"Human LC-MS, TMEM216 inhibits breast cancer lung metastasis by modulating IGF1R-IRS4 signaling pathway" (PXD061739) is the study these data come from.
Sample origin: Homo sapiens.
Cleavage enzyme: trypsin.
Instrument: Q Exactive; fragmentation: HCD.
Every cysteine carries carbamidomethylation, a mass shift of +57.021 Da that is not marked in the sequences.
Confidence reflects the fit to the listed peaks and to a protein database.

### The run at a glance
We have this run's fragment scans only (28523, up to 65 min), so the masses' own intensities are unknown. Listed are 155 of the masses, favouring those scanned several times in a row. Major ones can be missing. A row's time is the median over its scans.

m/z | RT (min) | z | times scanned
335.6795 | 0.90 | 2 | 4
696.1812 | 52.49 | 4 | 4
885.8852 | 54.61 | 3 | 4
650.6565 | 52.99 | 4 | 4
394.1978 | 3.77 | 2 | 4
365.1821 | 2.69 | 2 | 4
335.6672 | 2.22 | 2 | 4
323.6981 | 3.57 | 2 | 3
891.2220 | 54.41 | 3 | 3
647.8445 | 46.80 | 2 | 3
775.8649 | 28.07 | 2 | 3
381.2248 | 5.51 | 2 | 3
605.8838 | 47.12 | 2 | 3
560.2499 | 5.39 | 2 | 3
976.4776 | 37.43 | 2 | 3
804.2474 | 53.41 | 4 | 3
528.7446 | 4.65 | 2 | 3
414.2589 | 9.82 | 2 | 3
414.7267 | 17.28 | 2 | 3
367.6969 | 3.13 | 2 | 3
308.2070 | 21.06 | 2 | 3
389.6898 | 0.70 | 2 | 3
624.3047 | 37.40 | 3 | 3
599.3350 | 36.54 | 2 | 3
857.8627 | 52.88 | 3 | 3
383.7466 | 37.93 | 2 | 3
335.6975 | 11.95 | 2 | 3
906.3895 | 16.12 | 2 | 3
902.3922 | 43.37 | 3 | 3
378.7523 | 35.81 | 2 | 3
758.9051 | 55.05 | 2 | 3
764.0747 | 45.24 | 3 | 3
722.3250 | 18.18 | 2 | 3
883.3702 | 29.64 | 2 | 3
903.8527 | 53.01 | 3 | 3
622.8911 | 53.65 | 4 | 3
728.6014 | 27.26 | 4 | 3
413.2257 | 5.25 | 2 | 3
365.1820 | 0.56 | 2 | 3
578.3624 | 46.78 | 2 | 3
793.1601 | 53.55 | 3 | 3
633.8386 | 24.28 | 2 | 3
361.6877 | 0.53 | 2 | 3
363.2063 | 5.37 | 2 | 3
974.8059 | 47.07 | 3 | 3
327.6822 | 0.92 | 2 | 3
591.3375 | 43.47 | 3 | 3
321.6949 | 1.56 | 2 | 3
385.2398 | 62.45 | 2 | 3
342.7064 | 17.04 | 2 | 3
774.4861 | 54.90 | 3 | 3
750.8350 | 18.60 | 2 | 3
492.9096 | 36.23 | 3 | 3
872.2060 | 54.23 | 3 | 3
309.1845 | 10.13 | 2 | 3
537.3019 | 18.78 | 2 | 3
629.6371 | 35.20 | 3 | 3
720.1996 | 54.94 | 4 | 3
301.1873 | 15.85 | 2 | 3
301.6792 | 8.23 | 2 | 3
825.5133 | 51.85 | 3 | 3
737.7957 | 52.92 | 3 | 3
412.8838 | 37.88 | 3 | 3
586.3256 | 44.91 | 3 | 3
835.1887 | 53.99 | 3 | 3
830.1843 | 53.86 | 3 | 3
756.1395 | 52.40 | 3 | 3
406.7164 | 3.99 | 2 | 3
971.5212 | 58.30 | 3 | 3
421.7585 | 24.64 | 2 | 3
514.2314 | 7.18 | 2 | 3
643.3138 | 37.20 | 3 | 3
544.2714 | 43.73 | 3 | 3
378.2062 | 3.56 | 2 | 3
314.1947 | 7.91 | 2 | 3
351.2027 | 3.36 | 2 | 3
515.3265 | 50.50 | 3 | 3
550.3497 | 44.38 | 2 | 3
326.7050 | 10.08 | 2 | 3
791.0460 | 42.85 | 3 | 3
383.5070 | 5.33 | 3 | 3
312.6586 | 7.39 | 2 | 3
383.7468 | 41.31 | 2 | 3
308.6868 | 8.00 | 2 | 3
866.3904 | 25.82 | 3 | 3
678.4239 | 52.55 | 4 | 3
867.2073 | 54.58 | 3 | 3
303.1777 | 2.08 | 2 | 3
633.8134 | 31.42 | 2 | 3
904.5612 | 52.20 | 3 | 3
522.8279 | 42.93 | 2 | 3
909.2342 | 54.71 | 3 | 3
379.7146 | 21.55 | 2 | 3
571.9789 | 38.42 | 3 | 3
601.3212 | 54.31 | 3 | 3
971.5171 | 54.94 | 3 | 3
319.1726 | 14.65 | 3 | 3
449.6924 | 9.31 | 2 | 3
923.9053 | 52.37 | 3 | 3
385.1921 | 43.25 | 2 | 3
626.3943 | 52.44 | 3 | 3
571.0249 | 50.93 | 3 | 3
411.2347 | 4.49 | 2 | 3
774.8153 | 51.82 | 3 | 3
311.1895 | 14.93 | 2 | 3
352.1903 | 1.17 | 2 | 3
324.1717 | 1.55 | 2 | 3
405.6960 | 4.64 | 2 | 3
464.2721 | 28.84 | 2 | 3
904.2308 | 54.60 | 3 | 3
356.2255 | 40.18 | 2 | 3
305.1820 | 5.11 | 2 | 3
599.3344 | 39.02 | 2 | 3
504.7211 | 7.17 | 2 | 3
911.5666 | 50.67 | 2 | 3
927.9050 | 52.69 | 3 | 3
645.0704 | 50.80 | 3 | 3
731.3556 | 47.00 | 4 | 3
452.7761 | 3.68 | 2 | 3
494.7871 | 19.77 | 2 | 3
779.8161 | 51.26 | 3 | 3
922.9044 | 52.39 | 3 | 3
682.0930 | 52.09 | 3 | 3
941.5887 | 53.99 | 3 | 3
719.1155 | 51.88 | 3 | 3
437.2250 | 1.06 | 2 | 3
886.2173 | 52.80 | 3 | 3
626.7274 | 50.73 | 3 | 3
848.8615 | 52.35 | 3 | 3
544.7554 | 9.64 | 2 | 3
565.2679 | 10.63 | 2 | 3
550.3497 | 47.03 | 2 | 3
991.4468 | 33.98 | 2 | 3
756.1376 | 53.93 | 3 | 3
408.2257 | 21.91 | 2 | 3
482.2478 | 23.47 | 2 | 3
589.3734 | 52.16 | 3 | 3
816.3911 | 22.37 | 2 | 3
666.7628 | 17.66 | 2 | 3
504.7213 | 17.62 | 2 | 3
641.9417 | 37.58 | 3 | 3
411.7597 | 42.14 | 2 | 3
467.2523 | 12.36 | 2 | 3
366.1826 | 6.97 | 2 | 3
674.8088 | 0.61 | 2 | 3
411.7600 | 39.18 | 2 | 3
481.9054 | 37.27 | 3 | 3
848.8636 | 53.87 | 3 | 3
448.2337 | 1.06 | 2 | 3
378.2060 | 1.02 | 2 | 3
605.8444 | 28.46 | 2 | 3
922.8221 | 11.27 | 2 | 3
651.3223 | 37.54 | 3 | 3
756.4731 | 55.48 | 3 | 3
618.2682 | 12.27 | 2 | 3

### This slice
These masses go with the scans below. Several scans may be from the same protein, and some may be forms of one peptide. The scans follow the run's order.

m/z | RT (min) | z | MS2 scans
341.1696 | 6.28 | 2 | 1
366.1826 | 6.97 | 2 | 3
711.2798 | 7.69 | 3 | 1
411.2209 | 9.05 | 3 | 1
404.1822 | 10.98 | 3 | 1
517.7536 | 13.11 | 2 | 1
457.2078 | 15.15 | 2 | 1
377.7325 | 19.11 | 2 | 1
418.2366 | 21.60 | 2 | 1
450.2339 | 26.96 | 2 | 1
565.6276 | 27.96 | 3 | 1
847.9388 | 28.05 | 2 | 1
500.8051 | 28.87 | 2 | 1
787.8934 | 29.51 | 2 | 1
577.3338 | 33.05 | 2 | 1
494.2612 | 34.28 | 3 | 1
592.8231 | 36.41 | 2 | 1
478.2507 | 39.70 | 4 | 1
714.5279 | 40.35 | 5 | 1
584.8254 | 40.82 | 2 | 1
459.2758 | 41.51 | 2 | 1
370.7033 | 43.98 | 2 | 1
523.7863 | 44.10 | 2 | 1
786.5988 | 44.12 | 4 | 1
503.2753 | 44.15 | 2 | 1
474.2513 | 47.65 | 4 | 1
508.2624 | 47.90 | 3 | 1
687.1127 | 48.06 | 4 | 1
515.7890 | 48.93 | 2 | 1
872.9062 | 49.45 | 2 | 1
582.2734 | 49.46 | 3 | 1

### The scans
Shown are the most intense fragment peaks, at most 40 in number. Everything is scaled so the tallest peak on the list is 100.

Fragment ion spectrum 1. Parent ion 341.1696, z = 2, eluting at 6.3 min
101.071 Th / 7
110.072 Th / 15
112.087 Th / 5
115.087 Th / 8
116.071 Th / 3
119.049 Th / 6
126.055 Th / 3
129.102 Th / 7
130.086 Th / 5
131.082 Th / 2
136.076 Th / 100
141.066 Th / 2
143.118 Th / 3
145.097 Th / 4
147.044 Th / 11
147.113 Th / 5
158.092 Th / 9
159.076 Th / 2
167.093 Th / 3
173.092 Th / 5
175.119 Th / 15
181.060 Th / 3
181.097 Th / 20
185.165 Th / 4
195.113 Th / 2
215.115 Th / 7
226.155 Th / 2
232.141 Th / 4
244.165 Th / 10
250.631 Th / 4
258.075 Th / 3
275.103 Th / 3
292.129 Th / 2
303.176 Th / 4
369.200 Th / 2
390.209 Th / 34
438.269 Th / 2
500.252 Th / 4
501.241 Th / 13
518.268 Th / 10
Rank 1: SGFASGR (0.75); none of these (0.25)
Annotation: 112.087 (R-NH3 immonium), 158.092 (y1-NH3), 175.119 (y1), 215.115 (y2-NH3), 232.141 (y2), 292.129 (b3), 390.209 (y4)

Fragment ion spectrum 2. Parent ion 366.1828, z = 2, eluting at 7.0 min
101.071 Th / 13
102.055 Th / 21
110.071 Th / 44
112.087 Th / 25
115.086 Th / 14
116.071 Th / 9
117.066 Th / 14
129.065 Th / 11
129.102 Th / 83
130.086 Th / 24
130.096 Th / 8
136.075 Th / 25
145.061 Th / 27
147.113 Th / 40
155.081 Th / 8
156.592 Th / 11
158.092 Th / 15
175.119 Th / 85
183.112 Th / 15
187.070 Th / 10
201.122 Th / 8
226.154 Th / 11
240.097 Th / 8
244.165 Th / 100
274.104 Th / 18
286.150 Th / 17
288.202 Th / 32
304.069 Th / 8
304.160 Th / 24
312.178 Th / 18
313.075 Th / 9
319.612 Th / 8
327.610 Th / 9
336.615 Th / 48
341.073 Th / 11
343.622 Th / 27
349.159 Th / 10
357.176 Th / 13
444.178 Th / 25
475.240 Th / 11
Rank 1: SGEVDPK (0.90)
Annotation: 102.055 (E immonium), 117.066 (a2), 129.102 (y1-H2O), 130.086 (y1-NH3), 145.061 (b2), 147.113 (y1), 226.154 (y2-H2O), 244.165 (y2), 274.104 (b3), 357.176 (prec-H2O 2+)

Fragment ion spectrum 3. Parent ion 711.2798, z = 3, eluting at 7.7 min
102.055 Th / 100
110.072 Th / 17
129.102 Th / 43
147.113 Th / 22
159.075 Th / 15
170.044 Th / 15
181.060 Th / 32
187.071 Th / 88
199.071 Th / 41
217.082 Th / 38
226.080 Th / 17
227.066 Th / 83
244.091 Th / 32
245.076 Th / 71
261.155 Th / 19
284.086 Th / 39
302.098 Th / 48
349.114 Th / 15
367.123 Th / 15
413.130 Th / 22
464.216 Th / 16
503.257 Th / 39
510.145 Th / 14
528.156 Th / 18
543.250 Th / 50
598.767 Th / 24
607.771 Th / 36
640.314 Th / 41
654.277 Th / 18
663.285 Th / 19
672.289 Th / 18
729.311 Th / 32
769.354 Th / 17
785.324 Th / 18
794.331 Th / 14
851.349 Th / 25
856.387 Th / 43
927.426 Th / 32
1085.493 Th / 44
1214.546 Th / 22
Rank 1: EDGEDENEEGTASEHGGQNK (0.99)
Annotation: 102.055 (a1), 110.072 (H immonium), 129.102 (y1-H2O), 147.113 (y1), 159.075 (int GT), 187.071 (int GE), 217.082 (a2), 226.080 (int EN-H2O), 227.066 (b2-H2O), 244.091 (int EN), 245.076 (b2), 261.155 (y2), 284.086 (b3-H2O), 302.098 (b3), 413.130 (b4-H2O), 464.216 (y9 2+), 503.257 (y5), 528.156 (b5-H2O), 543.250 (y11 2+), 598.767 (y12-H2O 2+), 607.771 (y12 2+), 640.314 (y6), 663.285 (y13-H2O 2+), 672.289 (y13 2+), 729.311 (y14 2+), 769.354 (y7), 785.324 (y15-NH3 2+), 851.349 (y16 2+), 856.387 (y8), 927.426 (y9), 1085.493 (y11), 1214.546 (y12)

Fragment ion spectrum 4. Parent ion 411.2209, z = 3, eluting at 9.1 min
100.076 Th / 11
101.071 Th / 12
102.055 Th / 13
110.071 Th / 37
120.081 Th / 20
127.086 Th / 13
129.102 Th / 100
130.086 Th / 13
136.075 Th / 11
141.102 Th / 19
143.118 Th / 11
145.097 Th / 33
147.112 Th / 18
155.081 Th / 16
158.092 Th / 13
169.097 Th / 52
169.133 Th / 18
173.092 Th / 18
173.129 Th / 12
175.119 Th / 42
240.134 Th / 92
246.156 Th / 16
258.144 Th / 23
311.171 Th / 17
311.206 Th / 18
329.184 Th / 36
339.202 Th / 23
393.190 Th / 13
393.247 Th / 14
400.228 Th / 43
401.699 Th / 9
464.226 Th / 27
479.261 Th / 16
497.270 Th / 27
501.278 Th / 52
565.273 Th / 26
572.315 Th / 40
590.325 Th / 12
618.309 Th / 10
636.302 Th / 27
Rank 1: EKPAAVATAM(ox)AR (0.98)
Annotation: 102.055 (a1), 158.092 (y1-NH3), 169.097 (b3-H2O 2+), 175.119 (y1), 240.134 (b2-H2O), 246.156 (y2), 258.144 (b2), 339.202 (int PAAV), 393.190 (y3), 400.228 (y4-CH4SO), 464.226 (y4), 479.261 (b5-H2O), 497.270 (b5), 501.278 (y5-CH4SO), 565.273 (y5), 572.315 (y6-CH4SO)

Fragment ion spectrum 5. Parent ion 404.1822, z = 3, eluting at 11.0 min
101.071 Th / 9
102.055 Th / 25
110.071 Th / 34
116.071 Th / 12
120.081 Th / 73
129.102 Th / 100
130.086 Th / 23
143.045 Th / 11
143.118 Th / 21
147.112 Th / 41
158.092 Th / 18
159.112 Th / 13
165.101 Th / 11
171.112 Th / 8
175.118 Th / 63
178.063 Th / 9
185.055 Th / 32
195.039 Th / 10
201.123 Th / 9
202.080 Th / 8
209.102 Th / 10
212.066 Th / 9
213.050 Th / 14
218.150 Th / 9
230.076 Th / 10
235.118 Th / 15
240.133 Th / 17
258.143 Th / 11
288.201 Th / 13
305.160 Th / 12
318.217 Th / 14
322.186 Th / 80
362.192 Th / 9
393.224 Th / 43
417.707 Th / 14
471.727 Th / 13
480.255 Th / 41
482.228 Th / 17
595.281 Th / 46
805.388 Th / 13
Rank 1: DNEEKDSAFR (0.99)
Annotation: 102.055 (E immonium), 120.081 (F immonium), 158.092 (y1-NH3), 175.118 (y1), 202.080 (a2), 212.066 (b2-H2O), 213.050 (b2-NH3), 230.076 (b2), 240.133 (int EK-H2O), 258.143 (int EK), 305.160 (y2-NH3), 322.186 (y2), 362.192 (y6 2+), 393.224 (y3), 417.707 (y7-H2O 2+), 480.255 (y4), 482.228 (y8-H2O 2+), 595.281 (y5)

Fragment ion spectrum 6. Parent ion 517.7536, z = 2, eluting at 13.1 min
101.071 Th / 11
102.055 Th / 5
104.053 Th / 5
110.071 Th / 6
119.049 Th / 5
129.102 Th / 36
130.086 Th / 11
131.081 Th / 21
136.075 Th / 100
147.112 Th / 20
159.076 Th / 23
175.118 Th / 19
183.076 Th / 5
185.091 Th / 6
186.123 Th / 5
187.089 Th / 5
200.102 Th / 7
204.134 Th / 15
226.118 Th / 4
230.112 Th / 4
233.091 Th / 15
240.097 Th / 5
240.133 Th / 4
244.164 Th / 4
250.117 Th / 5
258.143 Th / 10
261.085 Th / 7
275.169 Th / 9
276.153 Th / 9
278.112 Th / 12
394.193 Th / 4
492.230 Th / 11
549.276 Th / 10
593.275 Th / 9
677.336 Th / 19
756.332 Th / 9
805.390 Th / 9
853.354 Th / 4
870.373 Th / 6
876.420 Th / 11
Rank 1: SAAQQSTWR (0.99)
Annotation: 101.071 (Q immonium), 131.081 (a2), 159.076 (b2), 175.118 (y1), 230.112 (b3), 394.193 (y6-H2O 2+), 549.276 (y4), 677.336 (y5), 805.390 (y6), 876.420 (y7)

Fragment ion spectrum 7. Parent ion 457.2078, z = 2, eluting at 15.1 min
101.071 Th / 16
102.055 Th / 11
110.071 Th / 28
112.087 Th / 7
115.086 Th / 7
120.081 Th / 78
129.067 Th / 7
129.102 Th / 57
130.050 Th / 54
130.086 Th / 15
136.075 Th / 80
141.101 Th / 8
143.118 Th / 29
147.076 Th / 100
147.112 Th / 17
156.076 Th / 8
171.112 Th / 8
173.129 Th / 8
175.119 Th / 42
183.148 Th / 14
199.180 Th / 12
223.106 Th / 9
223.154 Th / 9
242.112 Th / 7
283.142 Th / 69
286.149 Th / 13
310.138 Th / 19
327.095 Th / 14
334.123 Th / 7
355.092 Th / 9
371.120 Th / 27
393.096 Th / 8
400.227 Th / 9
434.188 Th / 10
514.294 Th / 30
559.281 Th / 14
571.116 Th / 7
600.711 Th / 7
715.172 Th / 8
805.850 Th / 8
Rank 1: no confident match

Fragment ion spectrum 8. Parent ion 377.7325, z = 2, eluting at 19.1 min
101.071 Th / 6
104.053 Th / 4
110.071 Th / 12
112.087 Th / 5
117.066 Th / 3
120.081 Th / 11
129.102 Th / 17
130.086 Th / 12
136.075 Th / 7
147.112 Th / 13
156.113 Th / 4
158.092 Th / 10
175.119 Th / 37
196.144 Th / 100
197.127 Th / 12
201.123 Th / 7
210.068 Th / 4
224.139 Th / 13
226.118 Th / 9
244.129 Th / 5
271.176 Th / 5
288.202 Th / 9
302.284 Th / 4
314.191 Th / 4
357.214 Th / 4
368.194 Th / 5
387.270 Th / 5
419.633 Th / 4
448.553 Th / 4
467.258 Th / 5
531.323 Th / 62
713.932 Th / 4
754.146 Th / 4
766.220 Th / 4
Rank 1: QAPAVIR (0.40); none of these (0.60)
Annotation: 101.071 (a1), 112.087 (R-NH3 immonium), 158.092 (y1-NH3), 175.119 (y1), 271.176 (y2-NH3), 288.202 (y2), 368.194 (b4), 387.270 (y3), 467.258 (b5)

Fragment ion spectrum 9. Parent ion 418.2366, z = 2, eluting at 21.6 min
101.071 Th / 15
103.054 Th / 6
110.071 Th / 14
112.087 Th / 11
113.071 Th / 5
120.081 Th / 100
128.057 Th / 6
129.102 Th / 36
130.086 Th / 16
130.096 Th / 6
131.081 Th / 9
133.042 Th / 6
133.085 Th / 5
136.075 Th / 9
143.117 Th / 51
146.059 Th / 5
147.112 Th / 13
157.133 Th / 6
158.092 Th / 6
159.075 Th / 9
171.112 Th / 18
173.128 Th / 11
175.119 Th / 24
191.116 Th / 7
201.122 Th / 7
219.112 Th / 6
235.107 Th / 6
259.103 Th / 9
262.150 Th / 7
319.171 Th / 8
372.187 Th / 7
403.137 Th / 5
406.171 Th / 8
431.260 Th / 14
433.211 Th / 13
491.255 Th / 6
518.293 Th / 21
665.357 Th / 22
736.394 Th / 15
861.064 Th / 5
Rank 1: VAFSGNIK (0.99)
Annotation: 120.081 (F immonium), 129.102 (y1-H2O), 130.086 (y1-NH3), 143.117 (a2), 147.112 (y1), 171.112 (b2), 191.116 (int AF-CO), 219.112 (int AF), 235.107 (int FS), 259.103 (int SGN), 372.187 (int SGNI), 406.171 (int FSGN), 431.260 (y4), 518.293 (y5), 665.357 (y6), 736.394 (y7)

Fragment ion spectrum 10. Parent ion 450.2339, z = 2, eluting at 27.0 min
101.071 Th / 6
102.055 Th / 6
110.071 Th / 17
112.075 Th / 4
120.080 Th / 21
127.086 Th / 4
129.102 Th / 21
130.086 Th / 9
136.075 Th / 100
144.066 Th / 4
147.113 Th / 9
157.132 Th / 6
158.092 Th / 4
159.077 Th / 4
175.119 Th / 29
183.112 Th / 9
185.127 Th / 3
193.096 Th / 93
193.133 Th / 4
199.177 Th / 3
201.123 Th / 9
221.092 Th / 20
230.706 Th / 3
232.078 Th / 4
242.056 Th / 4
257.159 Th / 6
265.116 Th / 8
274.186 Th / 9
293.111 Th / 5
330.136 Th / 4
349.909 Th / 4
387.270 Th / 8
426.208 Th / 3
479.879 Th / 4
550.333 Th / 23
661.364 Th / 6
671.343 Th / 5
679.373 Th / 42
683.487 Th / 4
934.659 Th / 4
Rank 1: GYEYIVR (0.99)
Annotation: 102.055 (E immonium), 136.075 (Y immonium), 158.092 (y1-NH3), 175.119 (y1), 193.096 (a2), 221.092 (b2), 257.159 (y2-NH3), 265.116 (int YE-CO), 274.186 (y2), 293.111 (int YE), 387.270 (y3), 550.333 (y4), 661.364 (y5-H2O), 679.373 (y5)

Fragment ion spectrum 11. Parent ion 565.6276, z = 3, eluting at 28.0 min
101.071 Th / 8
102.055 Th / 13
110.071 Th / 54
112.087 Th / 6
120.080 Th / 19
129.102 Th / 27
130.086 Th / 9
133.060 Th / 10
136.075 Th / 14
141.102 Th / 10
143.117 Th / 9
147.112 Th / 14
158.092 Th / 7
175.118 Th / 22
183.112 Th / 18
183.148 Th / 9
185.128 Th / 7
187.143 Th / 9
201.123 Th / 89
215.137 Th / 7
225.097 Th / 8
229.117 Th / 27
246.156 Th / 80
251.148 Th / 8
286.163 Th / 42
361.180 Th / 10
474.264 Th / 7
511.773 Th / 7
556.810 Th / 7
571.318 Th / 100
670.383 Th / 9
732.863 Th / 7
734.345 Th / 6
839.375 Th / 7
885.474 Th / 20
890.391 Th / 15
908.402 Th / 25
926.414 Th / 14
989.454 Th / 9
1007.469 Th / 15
Rank 1: EVLASHDSSVVPLDAR (0.99)
Annotation: 102.055 (a1), 110.071 (H immonium), 112.087 (R-NH3 immonium), 158.092 (y1-NH3), 175.118 (y1), 185.128 (int LA), 201.123 (a2), 225.097 (int SH), 229.117 (b2), 246.156 (y2), 286.163 (y5 2+), 361.180 (y3), 474.264 (y4), 571.318 (y5), 670.383 (y6), 734.345 (b7-H2O), 839.375 (b8), 908.402 (b9-H2O), 926.414 (b9), 1007.469 (b10-H2O)

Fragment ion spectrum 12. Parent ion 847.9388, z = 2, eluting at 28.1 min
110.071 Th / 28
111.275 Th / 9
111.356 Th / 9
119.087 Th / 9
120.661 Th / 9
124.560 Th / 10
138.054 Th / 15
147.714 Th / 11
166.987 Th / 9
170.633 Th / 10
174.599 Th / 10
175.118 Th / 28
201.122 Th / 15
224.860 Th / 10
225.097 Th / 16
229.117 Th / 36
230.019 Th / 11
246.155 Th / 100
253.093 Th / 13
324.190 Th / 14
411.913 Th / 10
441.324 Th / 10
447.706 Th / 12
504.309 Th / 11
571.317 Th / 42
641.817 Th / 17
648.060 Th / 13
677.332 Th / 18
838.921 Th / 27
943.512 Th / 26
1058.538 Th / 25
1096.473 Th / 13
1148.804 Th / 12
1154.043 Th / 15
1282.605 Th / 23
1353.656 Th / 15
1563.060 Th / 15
Same neutral mass as scan 11, in a different charge state and at about the same time. Shared peaks include scan 11's b2, y1, y2 and y5.
Rank 1: EVLASHDSSVVPLDAR (0.99)
Annotation: 110.071 (H immonium), 175.118 (y1), 201.122 (a2), 225.097 (int SH), 229.117 (b2), 246.155 (y2), 253.093 (int HD), 324.190 (b3-H2O), 571.317 (y5), 641.817 (y12 2+), 677.332 (y13 2+), 838.921 (prec-H2O 2+), 943.512 (y9), 1058.538 (y10), 1282.605 (y12), 1353.656 (y13)

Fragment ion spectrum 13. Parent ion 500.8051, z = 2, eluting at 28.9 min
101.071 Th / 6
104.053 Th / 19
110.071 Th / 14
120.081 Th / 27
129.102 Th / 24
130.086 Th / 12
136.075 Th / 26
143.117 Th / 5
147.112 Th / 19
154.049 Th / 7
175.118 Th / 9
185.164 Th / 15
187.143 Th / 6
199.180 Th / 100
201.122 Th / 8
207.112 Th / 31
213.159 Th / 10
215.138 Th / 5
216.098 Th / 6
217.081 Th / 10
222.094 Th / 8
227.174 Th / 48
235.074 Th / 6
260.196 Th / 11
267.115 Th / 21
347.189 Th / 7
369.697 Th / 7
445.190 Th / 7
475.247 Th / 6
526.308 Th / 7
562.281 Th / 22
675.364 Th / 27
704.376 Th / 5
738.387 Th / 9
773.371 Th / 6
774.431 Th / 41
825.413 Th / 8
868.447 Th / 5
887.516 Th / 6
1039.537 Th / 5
Rank 1: LLVLSQAEK (0.99)
Annotation: 101.071 (Q immonium), 129.102 (y1-H2O), 130.086 (y1-NH3), 147.112 (y1), 185.164 (int LV-CO), 199.180 (a2), 201.122 (int LS), 213.159 (int LV), 216.098 (int SQ), 227.174 (b2), 347.189 (y3), 475.247 (y4), 562.281 (y5), 675.364 (y6), 774.431 (y7), 887.516 (y8)

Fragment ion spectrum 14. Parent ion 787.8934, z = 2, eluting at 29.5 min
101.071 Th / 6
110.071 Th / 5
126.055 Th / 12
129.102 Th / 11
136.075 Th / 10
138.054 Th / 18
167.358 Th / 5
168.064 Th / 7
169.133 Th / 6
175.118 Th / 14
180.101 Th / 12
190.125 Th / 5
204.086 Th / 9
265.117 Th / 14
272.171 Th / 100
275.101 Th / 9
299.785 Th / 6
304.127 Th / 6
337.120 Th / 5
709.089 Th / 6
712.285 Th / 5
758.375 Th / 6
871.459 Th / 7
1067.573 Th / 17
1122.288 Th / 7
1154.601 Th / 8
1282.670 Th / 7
Rank 1: EYGASPVLSQGVDPR (0.99)
Annotation: 101.071 (Q immonium), 136.075 (Y immonium), 175.118 (y1), 265.117 (a2), 272.171 (y2), 275.101 (b2-H2O), 758.375 (y7), 871.459 (y8), 1067.573 (y10), 1154.601 (y11), 1282.670 (y13)

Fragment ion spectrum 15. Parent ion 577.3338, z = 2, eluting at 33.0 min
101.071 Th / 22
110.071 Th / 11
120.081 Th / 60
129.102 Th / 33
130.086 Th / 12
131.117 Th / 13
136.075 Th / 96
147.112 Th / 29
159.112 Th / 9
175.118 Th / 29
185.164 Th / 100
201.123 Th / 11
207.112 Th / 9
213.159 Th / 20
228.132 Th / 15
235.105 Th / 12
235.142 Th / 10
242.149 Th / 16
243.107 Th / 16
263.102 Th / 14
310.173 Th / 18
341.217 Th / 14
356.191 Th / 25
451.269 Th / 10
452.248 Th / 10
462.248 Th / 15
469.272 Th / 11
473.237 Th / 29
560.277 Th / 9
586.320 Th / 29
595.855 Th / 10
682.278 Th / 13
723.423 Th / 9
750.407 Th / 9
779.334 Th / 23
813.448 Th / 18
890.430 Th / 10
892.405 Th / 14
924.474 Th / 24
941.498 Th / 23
Rank 1: VIQNIIYYK (0.99)
Annotation: 101.071 (Q immonium), 129.102 (y1-H2O), 130.086 (y1-NH3), 136.075 (Y immonium), 147.112 (y1), 185.164 (a2), 213.159 (b2), 228.132 (int NI), 242.149 (int IQ), 243.107 (int QN), 310.173 (y2), 341.217 (b3), 356.191 (int IQN), 469.272 (int IQNI), 473.237 (y3), 586.320 (y4), 813.448 (y6), 924.474 (y7-NH3), 941.498 (y7)

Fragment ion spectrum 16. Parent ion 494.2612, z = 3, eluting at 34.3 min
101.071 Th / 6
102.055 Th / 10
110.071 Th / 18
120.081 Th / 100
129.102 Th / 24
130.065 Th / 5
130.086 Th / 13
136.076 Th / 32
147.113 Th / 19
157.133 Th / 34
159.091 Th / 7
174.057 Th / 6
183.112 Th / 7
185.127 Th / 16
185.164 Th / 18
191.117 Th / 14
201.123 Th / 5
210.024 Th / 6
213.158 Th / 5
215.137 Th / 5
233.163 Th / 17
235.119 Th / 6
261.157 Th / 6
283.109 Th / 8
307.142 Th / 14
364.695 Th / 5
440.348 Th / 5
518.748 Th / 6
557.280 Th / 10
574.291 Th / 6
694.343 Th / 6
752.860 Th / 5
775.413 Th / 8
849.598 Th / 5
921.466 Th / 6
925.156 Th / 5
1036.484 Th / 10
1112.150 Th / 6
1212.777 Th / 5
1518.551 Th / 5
Rank 1: LAFIDNLHHLCK (0.99)
Annotation: 110.071 (H immonium), 120.081 (F immonium), 129.102 (y1-H2O), 130.086 (y1-NH3), 147.113 (y1), 157.133 (a2), 185.127 (b2), 233.163 (int FI-CO), 261.157 (int FI), 307.142 (y2), 518.748 (y8 2+), 557.280 (y4), 694.343 (y5), 921.466 (y7), 1036.484 (y8)

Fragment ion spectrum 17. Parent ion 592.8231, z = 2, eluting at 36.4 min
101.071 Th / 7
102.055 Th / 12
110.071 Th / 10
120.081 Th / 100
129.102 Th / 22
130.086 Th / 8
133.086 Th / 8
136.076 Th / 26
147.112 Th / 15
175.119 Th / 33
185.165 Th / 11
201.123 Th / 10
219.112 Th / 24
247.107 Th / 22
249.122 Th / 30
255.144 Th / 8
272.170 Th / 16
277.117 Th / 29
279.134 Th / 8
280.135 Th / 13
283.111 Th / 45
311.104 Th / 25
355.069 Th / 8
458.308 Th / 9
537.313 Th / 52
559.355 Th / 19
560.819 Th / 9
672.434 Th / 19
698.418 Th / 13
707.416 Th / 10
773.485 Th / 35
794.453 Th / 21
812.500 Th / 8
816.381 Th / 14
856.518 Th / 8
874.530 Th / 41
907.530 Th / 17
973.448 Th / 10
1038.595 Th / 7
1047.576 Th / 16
Rank 1: M(ox)YTTLTALVR (0.99)
Annotation: 136.076 (Y immonium), 175.119 (y1), 247.107 (b2-CH4SO), 283.111 (a2), 311.104 (b2), 458.308 (y4), 559.355 (y5), 560.819 (prec-CH4SO 2+), 672.434 (y6), 773.485 (y7), 856.518 (y8-H2O), 874.530 (y8)

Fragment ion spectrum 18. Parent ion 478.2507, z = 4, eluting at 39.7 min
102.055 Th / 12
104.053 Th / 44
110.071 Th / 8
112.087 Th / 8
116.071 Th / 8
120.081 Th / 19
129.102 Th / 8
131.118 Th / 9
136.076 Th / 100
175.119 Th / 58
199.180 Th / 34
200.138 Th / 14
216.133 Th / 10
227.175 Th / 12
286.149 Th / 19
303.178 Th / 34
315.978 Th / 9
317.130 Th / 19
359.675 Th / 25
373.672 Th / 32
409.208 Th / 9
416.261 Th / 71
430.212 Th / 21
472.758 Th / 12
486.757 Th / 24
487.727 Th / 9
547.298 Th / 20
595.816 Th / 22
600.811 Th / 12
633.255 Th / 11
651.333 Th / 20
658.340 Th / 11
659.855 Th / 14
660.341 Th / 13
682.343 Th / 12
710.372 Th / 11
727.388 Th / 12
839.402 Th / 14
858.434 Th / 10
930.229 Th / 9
Rank 1: LLPHM(ox)HNIVEYMLQR (0.99)
Annotation: 102.055 (E immonium), 104.053 (M immonium), 110.071 (H immonium), 112.087 (R-NH3 immonium), 136.076 (Y immonium), 175.119 (y1), 199.180 (a2), 227.175 (b2), 286.149 (y2-NH3), 303.178 (y2), 416.261 (y3), 430.212 (b7 2+), 486.757 (b8 2+), 547.298 (y4), 600.811 (b10 2+), 633.255 (int PHM(ox)HN), 682.343 (b11 2+), 710.372 (y5), 839.402 (y6)

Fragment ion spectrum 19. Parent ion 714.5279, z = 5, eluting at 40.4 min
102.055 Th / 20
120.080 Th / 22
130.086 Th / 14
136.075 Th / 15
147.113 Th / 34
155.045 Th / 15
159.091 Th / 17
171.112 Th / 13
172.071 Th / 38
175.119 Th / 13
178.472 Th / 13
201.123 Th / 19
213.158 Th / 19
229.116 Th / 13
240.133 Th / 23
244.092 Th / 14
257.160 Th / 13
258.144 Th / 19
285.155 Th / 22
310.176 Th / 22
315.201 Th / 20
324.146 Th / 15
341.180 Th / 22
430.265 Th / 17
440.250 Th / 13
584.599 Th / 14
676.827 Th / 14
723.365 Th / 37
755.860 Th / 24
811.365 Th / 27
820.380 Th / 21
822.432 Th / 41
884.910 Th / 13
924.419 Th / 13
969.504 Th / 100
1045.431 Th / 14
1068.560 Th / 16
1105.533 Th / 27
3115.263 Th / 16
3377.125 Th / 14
Rank 1: GNILDMVLREDGEDENEEGTASEHGGQNKEPAK (0.90)
Annotation: 102.055 (E immonium), 130.086 (y1-NH3), 147.113 (y1), 155.045 (b2-NH3), 172.071 (b2), 201.123 (y2-NH3), 257.160 (a3), 285.155 (b3), 315.201 (y3), 676.827 (y13 2+), 755.860 (y15 2+), 820.380 (y16 2+), 884.910 (y17 2+)
Probably mixed in: LGSTVFVANLDYK (2+), giving 171.112 (b2), 258.144 (b3), 310.176 (y2), 723.365 (y6), 822.432 (y7), 969.504 (y8)

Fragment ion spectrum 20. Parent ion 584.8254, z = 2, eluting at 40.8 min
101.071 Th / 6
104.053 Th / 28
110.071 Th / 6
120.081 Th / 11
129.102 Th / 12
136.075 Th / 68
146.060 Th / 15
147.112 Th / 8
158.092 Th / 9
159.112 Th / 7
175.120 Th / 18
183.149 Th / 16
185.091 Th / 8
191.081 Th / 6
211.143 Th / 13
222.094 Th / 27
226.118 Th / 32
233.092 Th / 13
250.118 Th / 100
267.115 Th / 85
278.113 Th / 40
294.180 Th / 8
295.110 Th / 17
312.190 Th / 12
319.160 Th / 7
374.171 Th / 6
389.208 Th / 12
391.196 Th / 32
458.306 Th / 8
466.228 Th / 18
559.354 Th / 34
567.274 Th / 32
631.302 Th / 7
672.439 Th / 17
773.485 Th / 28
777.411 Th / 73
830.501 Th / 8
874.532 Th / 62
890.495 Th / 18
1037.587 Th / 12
Compared with scan 17, this peptide measures about 16.00 Da lighter. Shared peaks include that scan's y1, y4, y5, y6, y7 and y8. Shifted by that mass: that scan's b2 to 295.110.
Rank 1: MYTTLTALVR (0.99)
Annotation: 104.053 (M immonium), 136.075 (Y immonium), 158.092 (y1-NH3), 175.120 (y1), 267.115 (a2), 295.110 (b2), 458.306 (y4), 559.354 (y5), 672.439 (y6), 773.485 (y7), 874.532 (y8), 1037.587 (y9)

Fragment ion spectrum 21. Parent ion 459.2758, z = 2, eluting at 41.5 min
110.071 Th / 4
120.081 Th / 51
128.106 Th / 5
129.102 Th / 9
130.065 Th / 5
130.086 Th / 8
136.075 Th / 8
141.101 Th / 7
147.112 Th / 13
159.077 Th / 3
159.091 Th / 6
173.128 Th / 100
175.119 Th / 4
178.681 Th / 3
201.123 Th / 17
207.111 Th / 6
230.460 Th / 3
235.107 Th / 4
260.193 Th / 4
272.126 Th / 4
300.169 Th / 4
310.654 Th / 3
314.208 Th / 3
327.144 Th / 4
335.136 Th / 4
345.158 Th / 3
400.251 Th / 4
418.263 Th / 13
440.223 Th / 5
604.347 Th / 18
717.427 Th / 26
Rank 1: SILWSALK (0.99)
Annotation: 129.102 (y1-H2O), 130.086 (y1-NH3), 147.112 (y1), 159.077 (int SA), 159.091 (W immonium), 173.128 (a2), 201.123 (b2), 260.193 (y2), 300.169 (int LW), 314.208 (b3), 400.251 (y4-H2O), 418.263 (y4), 604.347 (y5), 717.427 (y6)

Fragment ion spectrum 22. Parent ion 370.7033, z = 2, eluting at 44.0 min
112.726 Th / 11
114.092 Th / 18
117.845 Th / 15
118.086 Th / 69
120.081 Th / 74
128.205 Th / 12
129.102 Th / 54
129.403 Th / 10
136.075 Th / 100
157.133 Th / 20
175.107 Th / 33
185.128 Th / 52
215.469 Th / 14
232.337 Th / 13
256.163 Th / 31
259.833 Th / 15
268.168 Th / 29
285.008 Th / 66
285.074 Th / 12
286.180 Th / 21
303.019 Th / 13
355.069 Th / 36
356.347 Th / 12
Rank 1: LAAFYGV (0.95)
Annotation: 118.086 (y1), 120.081 (F immonium), 136.075 (Y immonium), 157.133 (a2), 175.107 (y2), 185.128 (b2), 256.163 (b3)

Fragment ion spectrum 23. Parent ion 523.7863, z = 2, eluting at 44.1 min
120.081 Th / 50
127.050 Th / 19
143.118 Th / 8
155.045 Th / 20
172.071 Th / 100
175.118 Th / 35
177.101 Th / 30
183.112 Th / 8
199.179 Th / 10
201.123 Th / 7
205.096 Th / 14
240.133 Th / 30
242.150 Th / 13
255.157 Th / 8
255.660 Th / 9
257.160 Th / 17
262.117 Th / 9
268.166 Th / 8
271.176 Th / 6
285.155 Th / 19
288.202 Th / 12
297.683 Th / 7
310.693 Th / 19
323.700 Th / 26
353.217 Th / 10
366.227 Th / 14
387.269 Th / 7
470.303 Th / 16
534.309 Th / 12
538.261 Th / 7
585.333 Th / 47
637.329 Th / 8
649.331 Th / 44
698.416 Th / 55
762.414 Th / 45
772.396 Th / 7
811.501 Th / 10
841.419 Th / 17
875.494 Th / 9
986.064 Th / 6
Rank 1: GNILDM(ox)VLR (0.99)
Annotation: 155.045 (b2-NH3), 172.071 (b2), 175.118 (y1), 257.160 (a3), 271.176 (y2-NH3), 285.155 (b3), 288.202 (y2), 387.269 (y3), 470.303 (y4-CH4SO), 534.309 (y4), 585.333 (y5-CH4SO), 649.331 (y5), 698.416 (y6-CH4SO), 762.414 (y6), 811.501 (y7-CH4SO), 875.494 (y7)
Probably mixed in: GFGFVSFER (2+), giving 205.096 (b2), 262.117 (b3), 538.261 (y4), 637.329 (y5), 841.419 (y7)

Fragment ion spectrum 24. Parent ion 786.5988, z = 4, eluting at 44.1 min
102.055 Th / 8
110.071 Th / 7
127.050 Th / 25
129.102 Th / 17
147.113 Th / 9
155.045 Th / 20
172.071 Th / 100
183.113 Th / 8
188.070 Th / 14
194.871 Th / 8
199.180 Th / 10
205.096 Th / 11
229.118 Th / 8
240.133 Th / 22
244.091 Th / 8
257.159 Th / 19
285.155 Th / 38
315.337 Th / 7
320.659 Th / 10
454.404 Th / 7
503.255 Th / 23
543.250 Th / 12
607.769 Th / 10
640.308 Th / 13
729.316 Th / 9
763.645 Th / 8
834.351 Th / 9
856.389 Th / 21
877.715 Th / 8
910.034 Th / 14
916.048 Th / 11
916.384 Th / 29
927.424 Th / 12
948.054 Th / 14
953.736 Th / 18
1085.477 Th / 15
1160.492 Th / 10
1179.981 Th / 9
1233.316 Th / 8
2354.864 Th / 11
Compared with scan 19, the neutral mass is about 425.24 Da lighter. Shared peaks include that scan's b2, b3 and y1. Shifted by that mass, divided by the ion's charge: scan 19's y15 2+ to 543.250 (y11 2+ here), y16 2+ to 607.769 (y12 2+ here).
Rank 1: GNILDMVLREDGEDENEEGTASEHGGQNK (0.90)
Annotation: 102.055 (E immonium), 110.071 (H immonium), 129.102 (y1-H2O), 147.113 (y1), 155.045 (b2-NH3), 172.071 (b2), 229.118 (int LD), 244.091 (int EN), 257.159 (a3), 285.155 (b3), 320.659 (y6 2+), 503.255 (y5), 543.250 (y11 2+), 607.769 (y12 2+), 640.308 (y6), 729.316 (y14 2+), 856.389 (y8), 877.715 (y24 3+), 916.048 (y25 3+), 916.384 (y25 3+ iso1), 927.424 (y9), 953.736 (y26 3+), 1085.477 (y11)

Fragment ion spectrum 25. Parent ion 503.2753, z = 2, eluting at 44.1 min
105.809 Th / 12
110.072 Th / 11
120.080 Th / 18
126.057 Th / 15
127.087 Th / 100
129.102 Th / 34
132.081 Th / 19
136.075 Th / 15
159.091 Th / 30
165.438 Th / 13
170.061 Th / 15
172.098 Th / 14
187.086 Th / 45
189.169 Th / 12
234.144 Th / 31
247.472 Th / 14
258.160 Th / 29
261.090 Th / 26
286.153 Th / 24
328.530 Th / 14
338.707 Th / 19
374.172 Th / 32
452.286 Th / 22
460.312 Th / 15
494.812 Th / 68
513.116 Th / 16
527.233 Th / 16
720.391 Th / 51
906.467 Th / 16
Rank 1: VWMELLSK (0.98)
Annotation: 129.102 (y1-H2O), 159.091 (W immonium), 234.144 (y2), 258.160 (a2), 286.153 (b2), 374.172 (int MEL), 460.312 (y4), 720.391 (y6), 906.467 (y7)

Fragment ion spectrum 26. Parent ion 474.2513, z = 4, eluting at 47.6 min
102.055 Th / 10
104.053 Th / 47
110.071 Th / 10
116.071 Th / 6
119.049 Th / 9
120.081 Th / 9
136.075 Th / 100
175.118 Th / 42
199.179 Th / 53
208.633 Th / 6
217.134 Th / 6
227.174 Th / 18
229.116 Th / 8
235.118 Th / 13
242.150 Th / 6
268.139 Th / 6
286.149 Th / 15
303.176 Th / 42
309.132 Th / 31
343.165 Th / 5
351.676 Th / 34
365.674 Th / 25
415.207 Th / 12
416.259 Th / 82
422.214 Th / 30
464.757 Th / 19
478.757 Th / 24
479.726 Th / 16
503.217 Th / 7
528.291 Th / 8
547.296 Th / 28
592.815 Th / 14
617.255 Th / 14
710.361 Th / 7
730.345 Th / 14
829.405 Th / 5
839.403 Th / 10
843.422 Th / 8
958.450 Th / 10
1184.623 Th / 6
Against scan 18, the neutral mass is about 16.00 Da lighter. Recurring here: that scan's b2, y1, y2, y3, y4, y5 and y6. Moved by the same mass, divided by the ion's charge: scan 18's b7 2+ to 422.214, b8 2+ to 478.757, b10 2+ to 592.815.
Rank 1: LLPHMHNIVEYMLQR (0.99)
Annotation: 102.055 (E immonium), 104.053 (M immonium), 110.071 (H immonium), 136.075 (Y immonium), 175.118 (y1), 199.179 (a2), 208.633 (y3 2+), 227.174 (b2), 229.116 (int VE), 235.118 (int PH), 242.150 (int LQ), 286.149 (y2-NH3), 303.176 (y2), 416.259 (y3), 422.214 (b7 2+), 478.757 (b8 2+), 503.217 (int PHMH), 528.291 (b9 2+), 547.296 (y4), 592.815 (b10 2+), 617.255 (int PHMHN), 710.361 (y5), 730.345 (int PHMHNI), 839.403 (y6), 843.422 (b7), 1184.623 (b10)

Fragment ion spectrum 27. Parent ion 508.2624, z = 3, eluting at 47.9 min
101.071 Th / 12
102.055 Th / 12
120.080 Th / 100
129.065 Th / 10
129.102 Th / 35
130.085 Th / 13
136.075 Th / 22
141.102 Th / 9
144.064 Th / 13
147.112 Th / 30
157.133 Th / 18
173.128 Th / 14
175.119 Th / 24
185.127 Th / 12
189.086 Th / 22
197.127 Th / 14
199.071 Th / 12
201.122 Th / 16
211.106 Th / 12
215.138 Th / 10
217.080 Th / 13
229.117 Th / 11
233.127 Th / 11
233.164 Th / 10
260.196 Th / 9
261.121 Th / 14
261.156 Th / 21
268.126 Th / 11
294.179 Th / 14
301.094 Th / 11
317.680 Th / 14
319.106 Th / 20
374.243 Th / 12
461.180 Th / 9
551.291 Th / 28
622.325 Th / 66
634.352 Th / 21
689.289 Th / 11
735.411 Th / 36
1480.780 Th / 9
Rank 1: CSAAALDVLANVYR (0.99)
Annotation: 136.075 (Y immonium), 175.119 (y1), 301.094 (b3-H2O), 319.106 (b3), 461.180 (b5), 551.291 (y4), 622.325 (y5), 689.289 (b7), 735.411 (y6)

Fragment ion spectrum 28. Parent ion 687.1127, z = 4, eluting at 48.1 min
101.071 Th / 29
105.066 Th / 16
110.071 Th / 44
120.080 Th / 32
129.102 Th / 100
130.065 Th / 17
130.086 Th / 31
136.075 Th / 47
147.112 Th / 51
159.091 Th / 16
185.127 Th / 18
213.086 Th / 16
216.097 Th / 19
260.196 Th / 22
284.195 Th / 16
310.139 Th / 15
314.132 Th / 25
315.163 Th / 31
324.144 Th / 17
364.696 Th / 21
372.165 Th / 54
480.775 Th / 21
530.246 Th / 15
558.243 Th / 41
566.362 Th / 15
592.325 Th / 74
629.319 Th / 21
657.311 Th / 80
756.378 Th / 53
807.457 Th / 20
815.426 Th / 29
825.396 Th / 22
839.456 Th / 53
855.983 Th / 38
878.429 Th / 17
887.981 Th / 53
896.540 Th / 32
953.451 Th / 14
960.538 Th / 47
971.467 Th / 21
Rank 1: YAHWVVSQPPDTYLKPLM(ox)TELLK (0.90)
Annotation: 101.071 (Q immonium), 110.071 (H immonium), 129.102 (y1-H2O), 130.086 (y1-NH3), 136.075 (Y immonium), 147.112 (y1), 159.091 (W immonium), 213.086 (int PD), 216.097 (int SQ), 260.196 (y2), 310.139 (int PPD), 314.132 (int PDT), 315.163 (int VSQ), 324.144 (int HW), 372.165 (b3), 480.775 (y8 2+), 530.246 (a4), 558.243 (b4), 592.325 (y15 3+), 629.319 (a5), 657.311 (b5), 756.378 (b6), 807.457 (y14-CH4SO 2+), 825.396 (b7-H2O), 839.456 (y14 2+), 855.983 (y15-CH4SO 2+), 887.981 (y15 2+), 896.540 (y8-CH4SO), 953.451 (b8-H2O), 960.538 (y8), 971.467 (b8)

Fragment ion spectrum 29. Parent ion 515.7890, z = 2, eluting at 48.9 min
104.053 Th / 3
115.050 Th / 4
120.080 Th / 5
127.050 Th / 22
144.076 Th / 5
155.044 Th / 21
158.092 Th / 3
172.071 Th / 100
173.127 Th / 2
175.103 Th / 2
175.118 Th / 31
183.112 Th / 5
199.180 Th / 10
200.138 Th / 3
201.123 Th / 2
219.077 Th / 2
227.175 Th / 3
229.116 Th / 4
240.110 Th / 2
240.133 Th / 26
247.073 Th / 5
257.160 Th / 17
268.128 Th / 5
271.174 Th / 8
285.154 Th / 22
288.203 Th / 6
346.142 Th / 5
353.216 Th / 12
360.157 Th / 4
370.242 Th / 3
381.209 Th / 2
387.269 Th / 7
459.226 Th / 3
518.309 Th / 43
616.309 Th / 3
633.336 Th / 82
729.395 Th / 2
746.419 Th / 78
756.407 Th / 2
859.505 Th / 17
Relative to scan 23, the neutral mass is about 15.99 Da lighter. Recurring here: that scan's b2, b3, y1, y2 and y3. Shifted by that mass: scan 23's y4 to 518.309, y5 to 633.336, y6 to 746.419, y7 to 859.505.
Rank 1: GNILDMVLR (0.99)
Annotation: 104.053 (M immonium), 144.076 (a2), 155.044 (b2-NH3), 158.092 (y1-NH3), 172.071 (b2), 175.118 (y1), 199.180 (int IL-CO), 201.123 (int LD-CO), 219.077 (int DM-CO), 227.175 (int IL), 229.116 (int LD), 247.073 (int DM), 257.160 (a3), 268.128 (b3-NH3), 271.174 (y2-NH3), 285.154 (b3), 288.203 (y2), 346.142 (int DMV), 360.157 (int LDM), 370.242 (y3-NH3), 381.209 (b4-NH3), 387.269 (y3), 459.226 (int LDMV), 518.309 (y4), 616.309 (y5-NH3), 633.336 (y5), 729.395 (y6-NH3), 746.419 (y6), 859.505 (y7)

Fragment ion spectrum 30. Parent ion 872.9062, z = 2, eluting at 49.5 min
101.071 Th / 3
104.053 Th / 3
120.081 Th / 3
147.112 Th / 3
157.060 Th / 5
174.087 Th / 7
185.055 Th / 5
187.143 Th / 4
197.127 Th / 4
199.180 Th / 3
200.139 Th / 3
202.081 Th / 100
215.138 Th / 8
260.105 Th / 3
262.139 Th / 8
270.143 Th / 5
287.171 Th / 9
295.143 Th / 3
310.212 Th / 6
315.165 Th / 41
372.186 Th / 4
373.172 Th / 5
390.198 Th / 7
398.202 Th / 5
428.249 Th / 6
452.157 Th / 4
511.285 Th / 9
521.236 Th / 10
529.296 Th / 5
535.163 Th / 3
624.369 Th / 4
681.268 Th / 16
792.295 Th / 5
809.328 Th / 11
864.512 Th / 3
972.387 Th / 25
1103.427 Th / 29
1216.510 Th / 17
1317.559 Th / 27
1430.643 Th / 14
Rank 1: SNILTLMYQCMQDK (0.99)
Annotation: 101.071 (Q immonium), 104.053 (M immonium), 147.112 (y1), 174.087 (a2), 185.055 (b2-NH3), 187.143 (int LT-CO), 197.127 (int LT-H2O), 202.081 (b2), 215.138 (int LT), 260.105 (int MQ), 262.139 (y2), 287.171 (a3), 315.165 (b3), 372.186 (y3-H2O), 373.172 (y3-NH3), 390.198 (y3), 428.249 (b4), 452.157 (int YQC), 511.285 (b5-H2O), 521.236 (y4), 529.296 (b5), 535.163 (int CMQD), 624.369 (b6-H2O), 681.268 (y5), 792.295 (y6-NH3), 809.328 (y6), 972.387 (y7), 1103.427 (y8), 1216.510 (y9), 1317.559 (y10), 1430.643 (y11)

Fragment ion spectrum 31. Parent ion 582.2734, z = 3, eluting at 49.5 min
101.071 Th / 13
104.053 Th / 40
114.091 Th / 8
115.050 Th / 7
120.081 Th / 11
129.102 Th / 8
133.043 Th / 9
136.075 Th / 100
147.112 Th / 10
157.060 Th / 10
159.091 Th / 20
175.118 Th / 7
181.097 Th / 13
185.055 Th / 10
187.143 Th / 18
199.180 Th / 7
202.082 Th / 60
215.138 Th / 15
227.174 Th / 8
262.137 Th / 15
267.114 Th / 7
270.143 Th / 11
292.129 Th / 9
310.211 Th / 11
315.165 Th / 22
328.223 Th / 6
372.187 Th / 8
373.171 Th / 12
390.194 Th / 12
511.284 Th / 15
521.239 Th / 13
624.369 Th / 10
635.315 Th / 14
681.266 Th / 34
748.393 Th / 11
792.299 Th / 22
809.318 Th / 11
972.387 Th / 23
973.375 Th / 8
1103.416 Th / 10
Same neutral mass as scan 30, in a different charge state and at about the same time. The peaks in common include scan 30's y1, y2, y3, y4, y5, y6, y7 and y8.
Rank 1: SNILTLMYQCMQDK (0.99)
Annotation: 101.071 (Q immonium), 104.053 (M immonium), 129.102 (y1-H2O), 133.043 (C(cam) immonium), 136.075 (Y immonium), 147.112 (y1), 185.055 (b2-NH3), 187.143 (int LT-CO), 199.180 (int IL-CO), 202.082 (b2), 215.138 (int LT), 227.174 (int IL), 262.137 (y2), 292.129 (int YQ), 310.211 (int ILT-H2O), 315.165 (b3), 328.223 (int ILT), 372.187 (y3-H2O), 373.171 (y3-NH3), 390.194 (y3), 511.284 (b5-H2O), 521.239 (y4), 624.369 (b6-H2O), 681.266 (y5), 792.299 (y6-NH3), 809.318 (y6), 972.387 (y7), 1103.416 (y8)

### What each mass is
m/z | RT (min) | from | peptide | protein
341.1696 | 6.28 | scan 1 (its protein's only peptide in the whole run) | SGFASGR (uncertain) | DDX4, if the peptide is right (rests on one peptide)
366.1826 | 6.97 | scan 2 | SGEVDPK | BTAF1
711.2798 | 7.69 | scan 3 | EDGEDENEEGTASEHGGQNK | FANCI
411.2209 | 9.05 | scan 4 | EKPAAVATAM(ox)AR | FANCI
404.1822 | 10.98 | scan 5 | DNEEKDSAFR | TNPO1 (or a close relative)
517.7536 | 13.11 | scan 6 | SAAQQSTWR | ABCB6
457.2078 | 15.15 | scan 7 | unassigned | -
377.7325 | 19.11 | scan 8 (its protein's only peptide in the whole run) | QAPAVIR (only a guess) | MAGEL2, if the peptide is right (rests on one peptide)
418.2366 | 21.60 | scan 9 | VAFSGNIK | ATR
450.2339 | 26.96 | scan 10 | GYEYIVR | ATR
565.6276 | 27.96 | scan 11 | EVLASHDSSVVPLDAR | COG6
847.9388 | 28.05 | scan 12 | EVLASHDSSVVPLDAR | COG6
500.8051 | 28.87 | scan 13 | LLVLSQAEK | FANCI
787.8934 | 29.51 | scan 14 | EYGASPVLSQGVDPR | ESPL1
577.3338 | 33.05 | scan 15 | VIQNIIYYK | PHKB
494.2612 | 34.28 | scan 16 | LAFIDNLHHLCK | ATR
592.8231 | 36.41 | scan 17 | M(ox)YTTLTALVR | FANCI
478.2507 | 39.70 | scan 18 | LLPHM(ox)HNIVEYMLQR | TNPO1
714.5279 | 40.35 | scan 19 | GNILDMVLREDGEDENEEGTASEHGGQNKEPAK | FANCI
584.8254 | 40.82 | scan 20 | MYTTLTALVR | FANCI
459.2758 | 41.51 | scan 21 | SILWSALK | ATR
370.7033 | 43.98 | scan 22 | LAAFYGV | TNPO1 (or a close relative)
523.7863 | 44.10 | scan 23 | GNILDM(ox)VLR | FANCI
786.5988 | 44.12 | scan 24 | GNILDMVLREDGEDENEEGTASEHGGQNK | FANCI
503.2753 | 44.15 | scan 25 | VWMELLSK | BTAF1
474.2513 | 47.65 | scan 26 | LLPHMHNIVEYMLQR | TNPO1
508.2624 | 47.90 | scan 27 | CSAAALDVLANVYR | TNPO1
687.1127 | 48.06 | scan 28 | YAHWVVSQPPDTYLKPLM(ox)TELLK | TNPO1
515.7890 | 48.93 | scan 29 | GNILDMVLR | FANCI
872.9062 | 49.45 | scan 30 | SNILTLMYQCMQDK | TNPO1
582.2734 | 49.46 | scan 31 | SNILTLMYQCMQDK | TNPO1

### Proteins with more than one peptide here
- Scans 2 and 25: 2 peptides of TATA-binding protein-associated factor 172 (BTAF1, O14981). These scans cover residues 133-139 and 586-593 of its 1849 residues.
- Scans 3, 4, 13, 17, 19, 20, 23, 24 and 29: 7 peptides of Fanconi anemia group I protein (FANCI, Q9NVI1). These scans cover residues 1086-1094, 1169-1178, 1231-1242 and 1291-1323 of its 1328 residues.
- Scans 5, 18, 22, 26, 27, 28, 30 and 31: 6 peptides of Transportin-1 (TNPO1, Q92973). These scans cover residues 258-272, 386-399, 473-495, 674-687, 814-823 and 892-898 of its 898 residues. 2 of the peptides could also come from a close relative.
- Scans 9, 10, 16 and 21: 4 peptides of Serine/threonine-protein kinase ATR (ATR, Q13535). These scans cover residues 460-467, 780-791, 822-829 and 1847-1853 of its 2644 residues.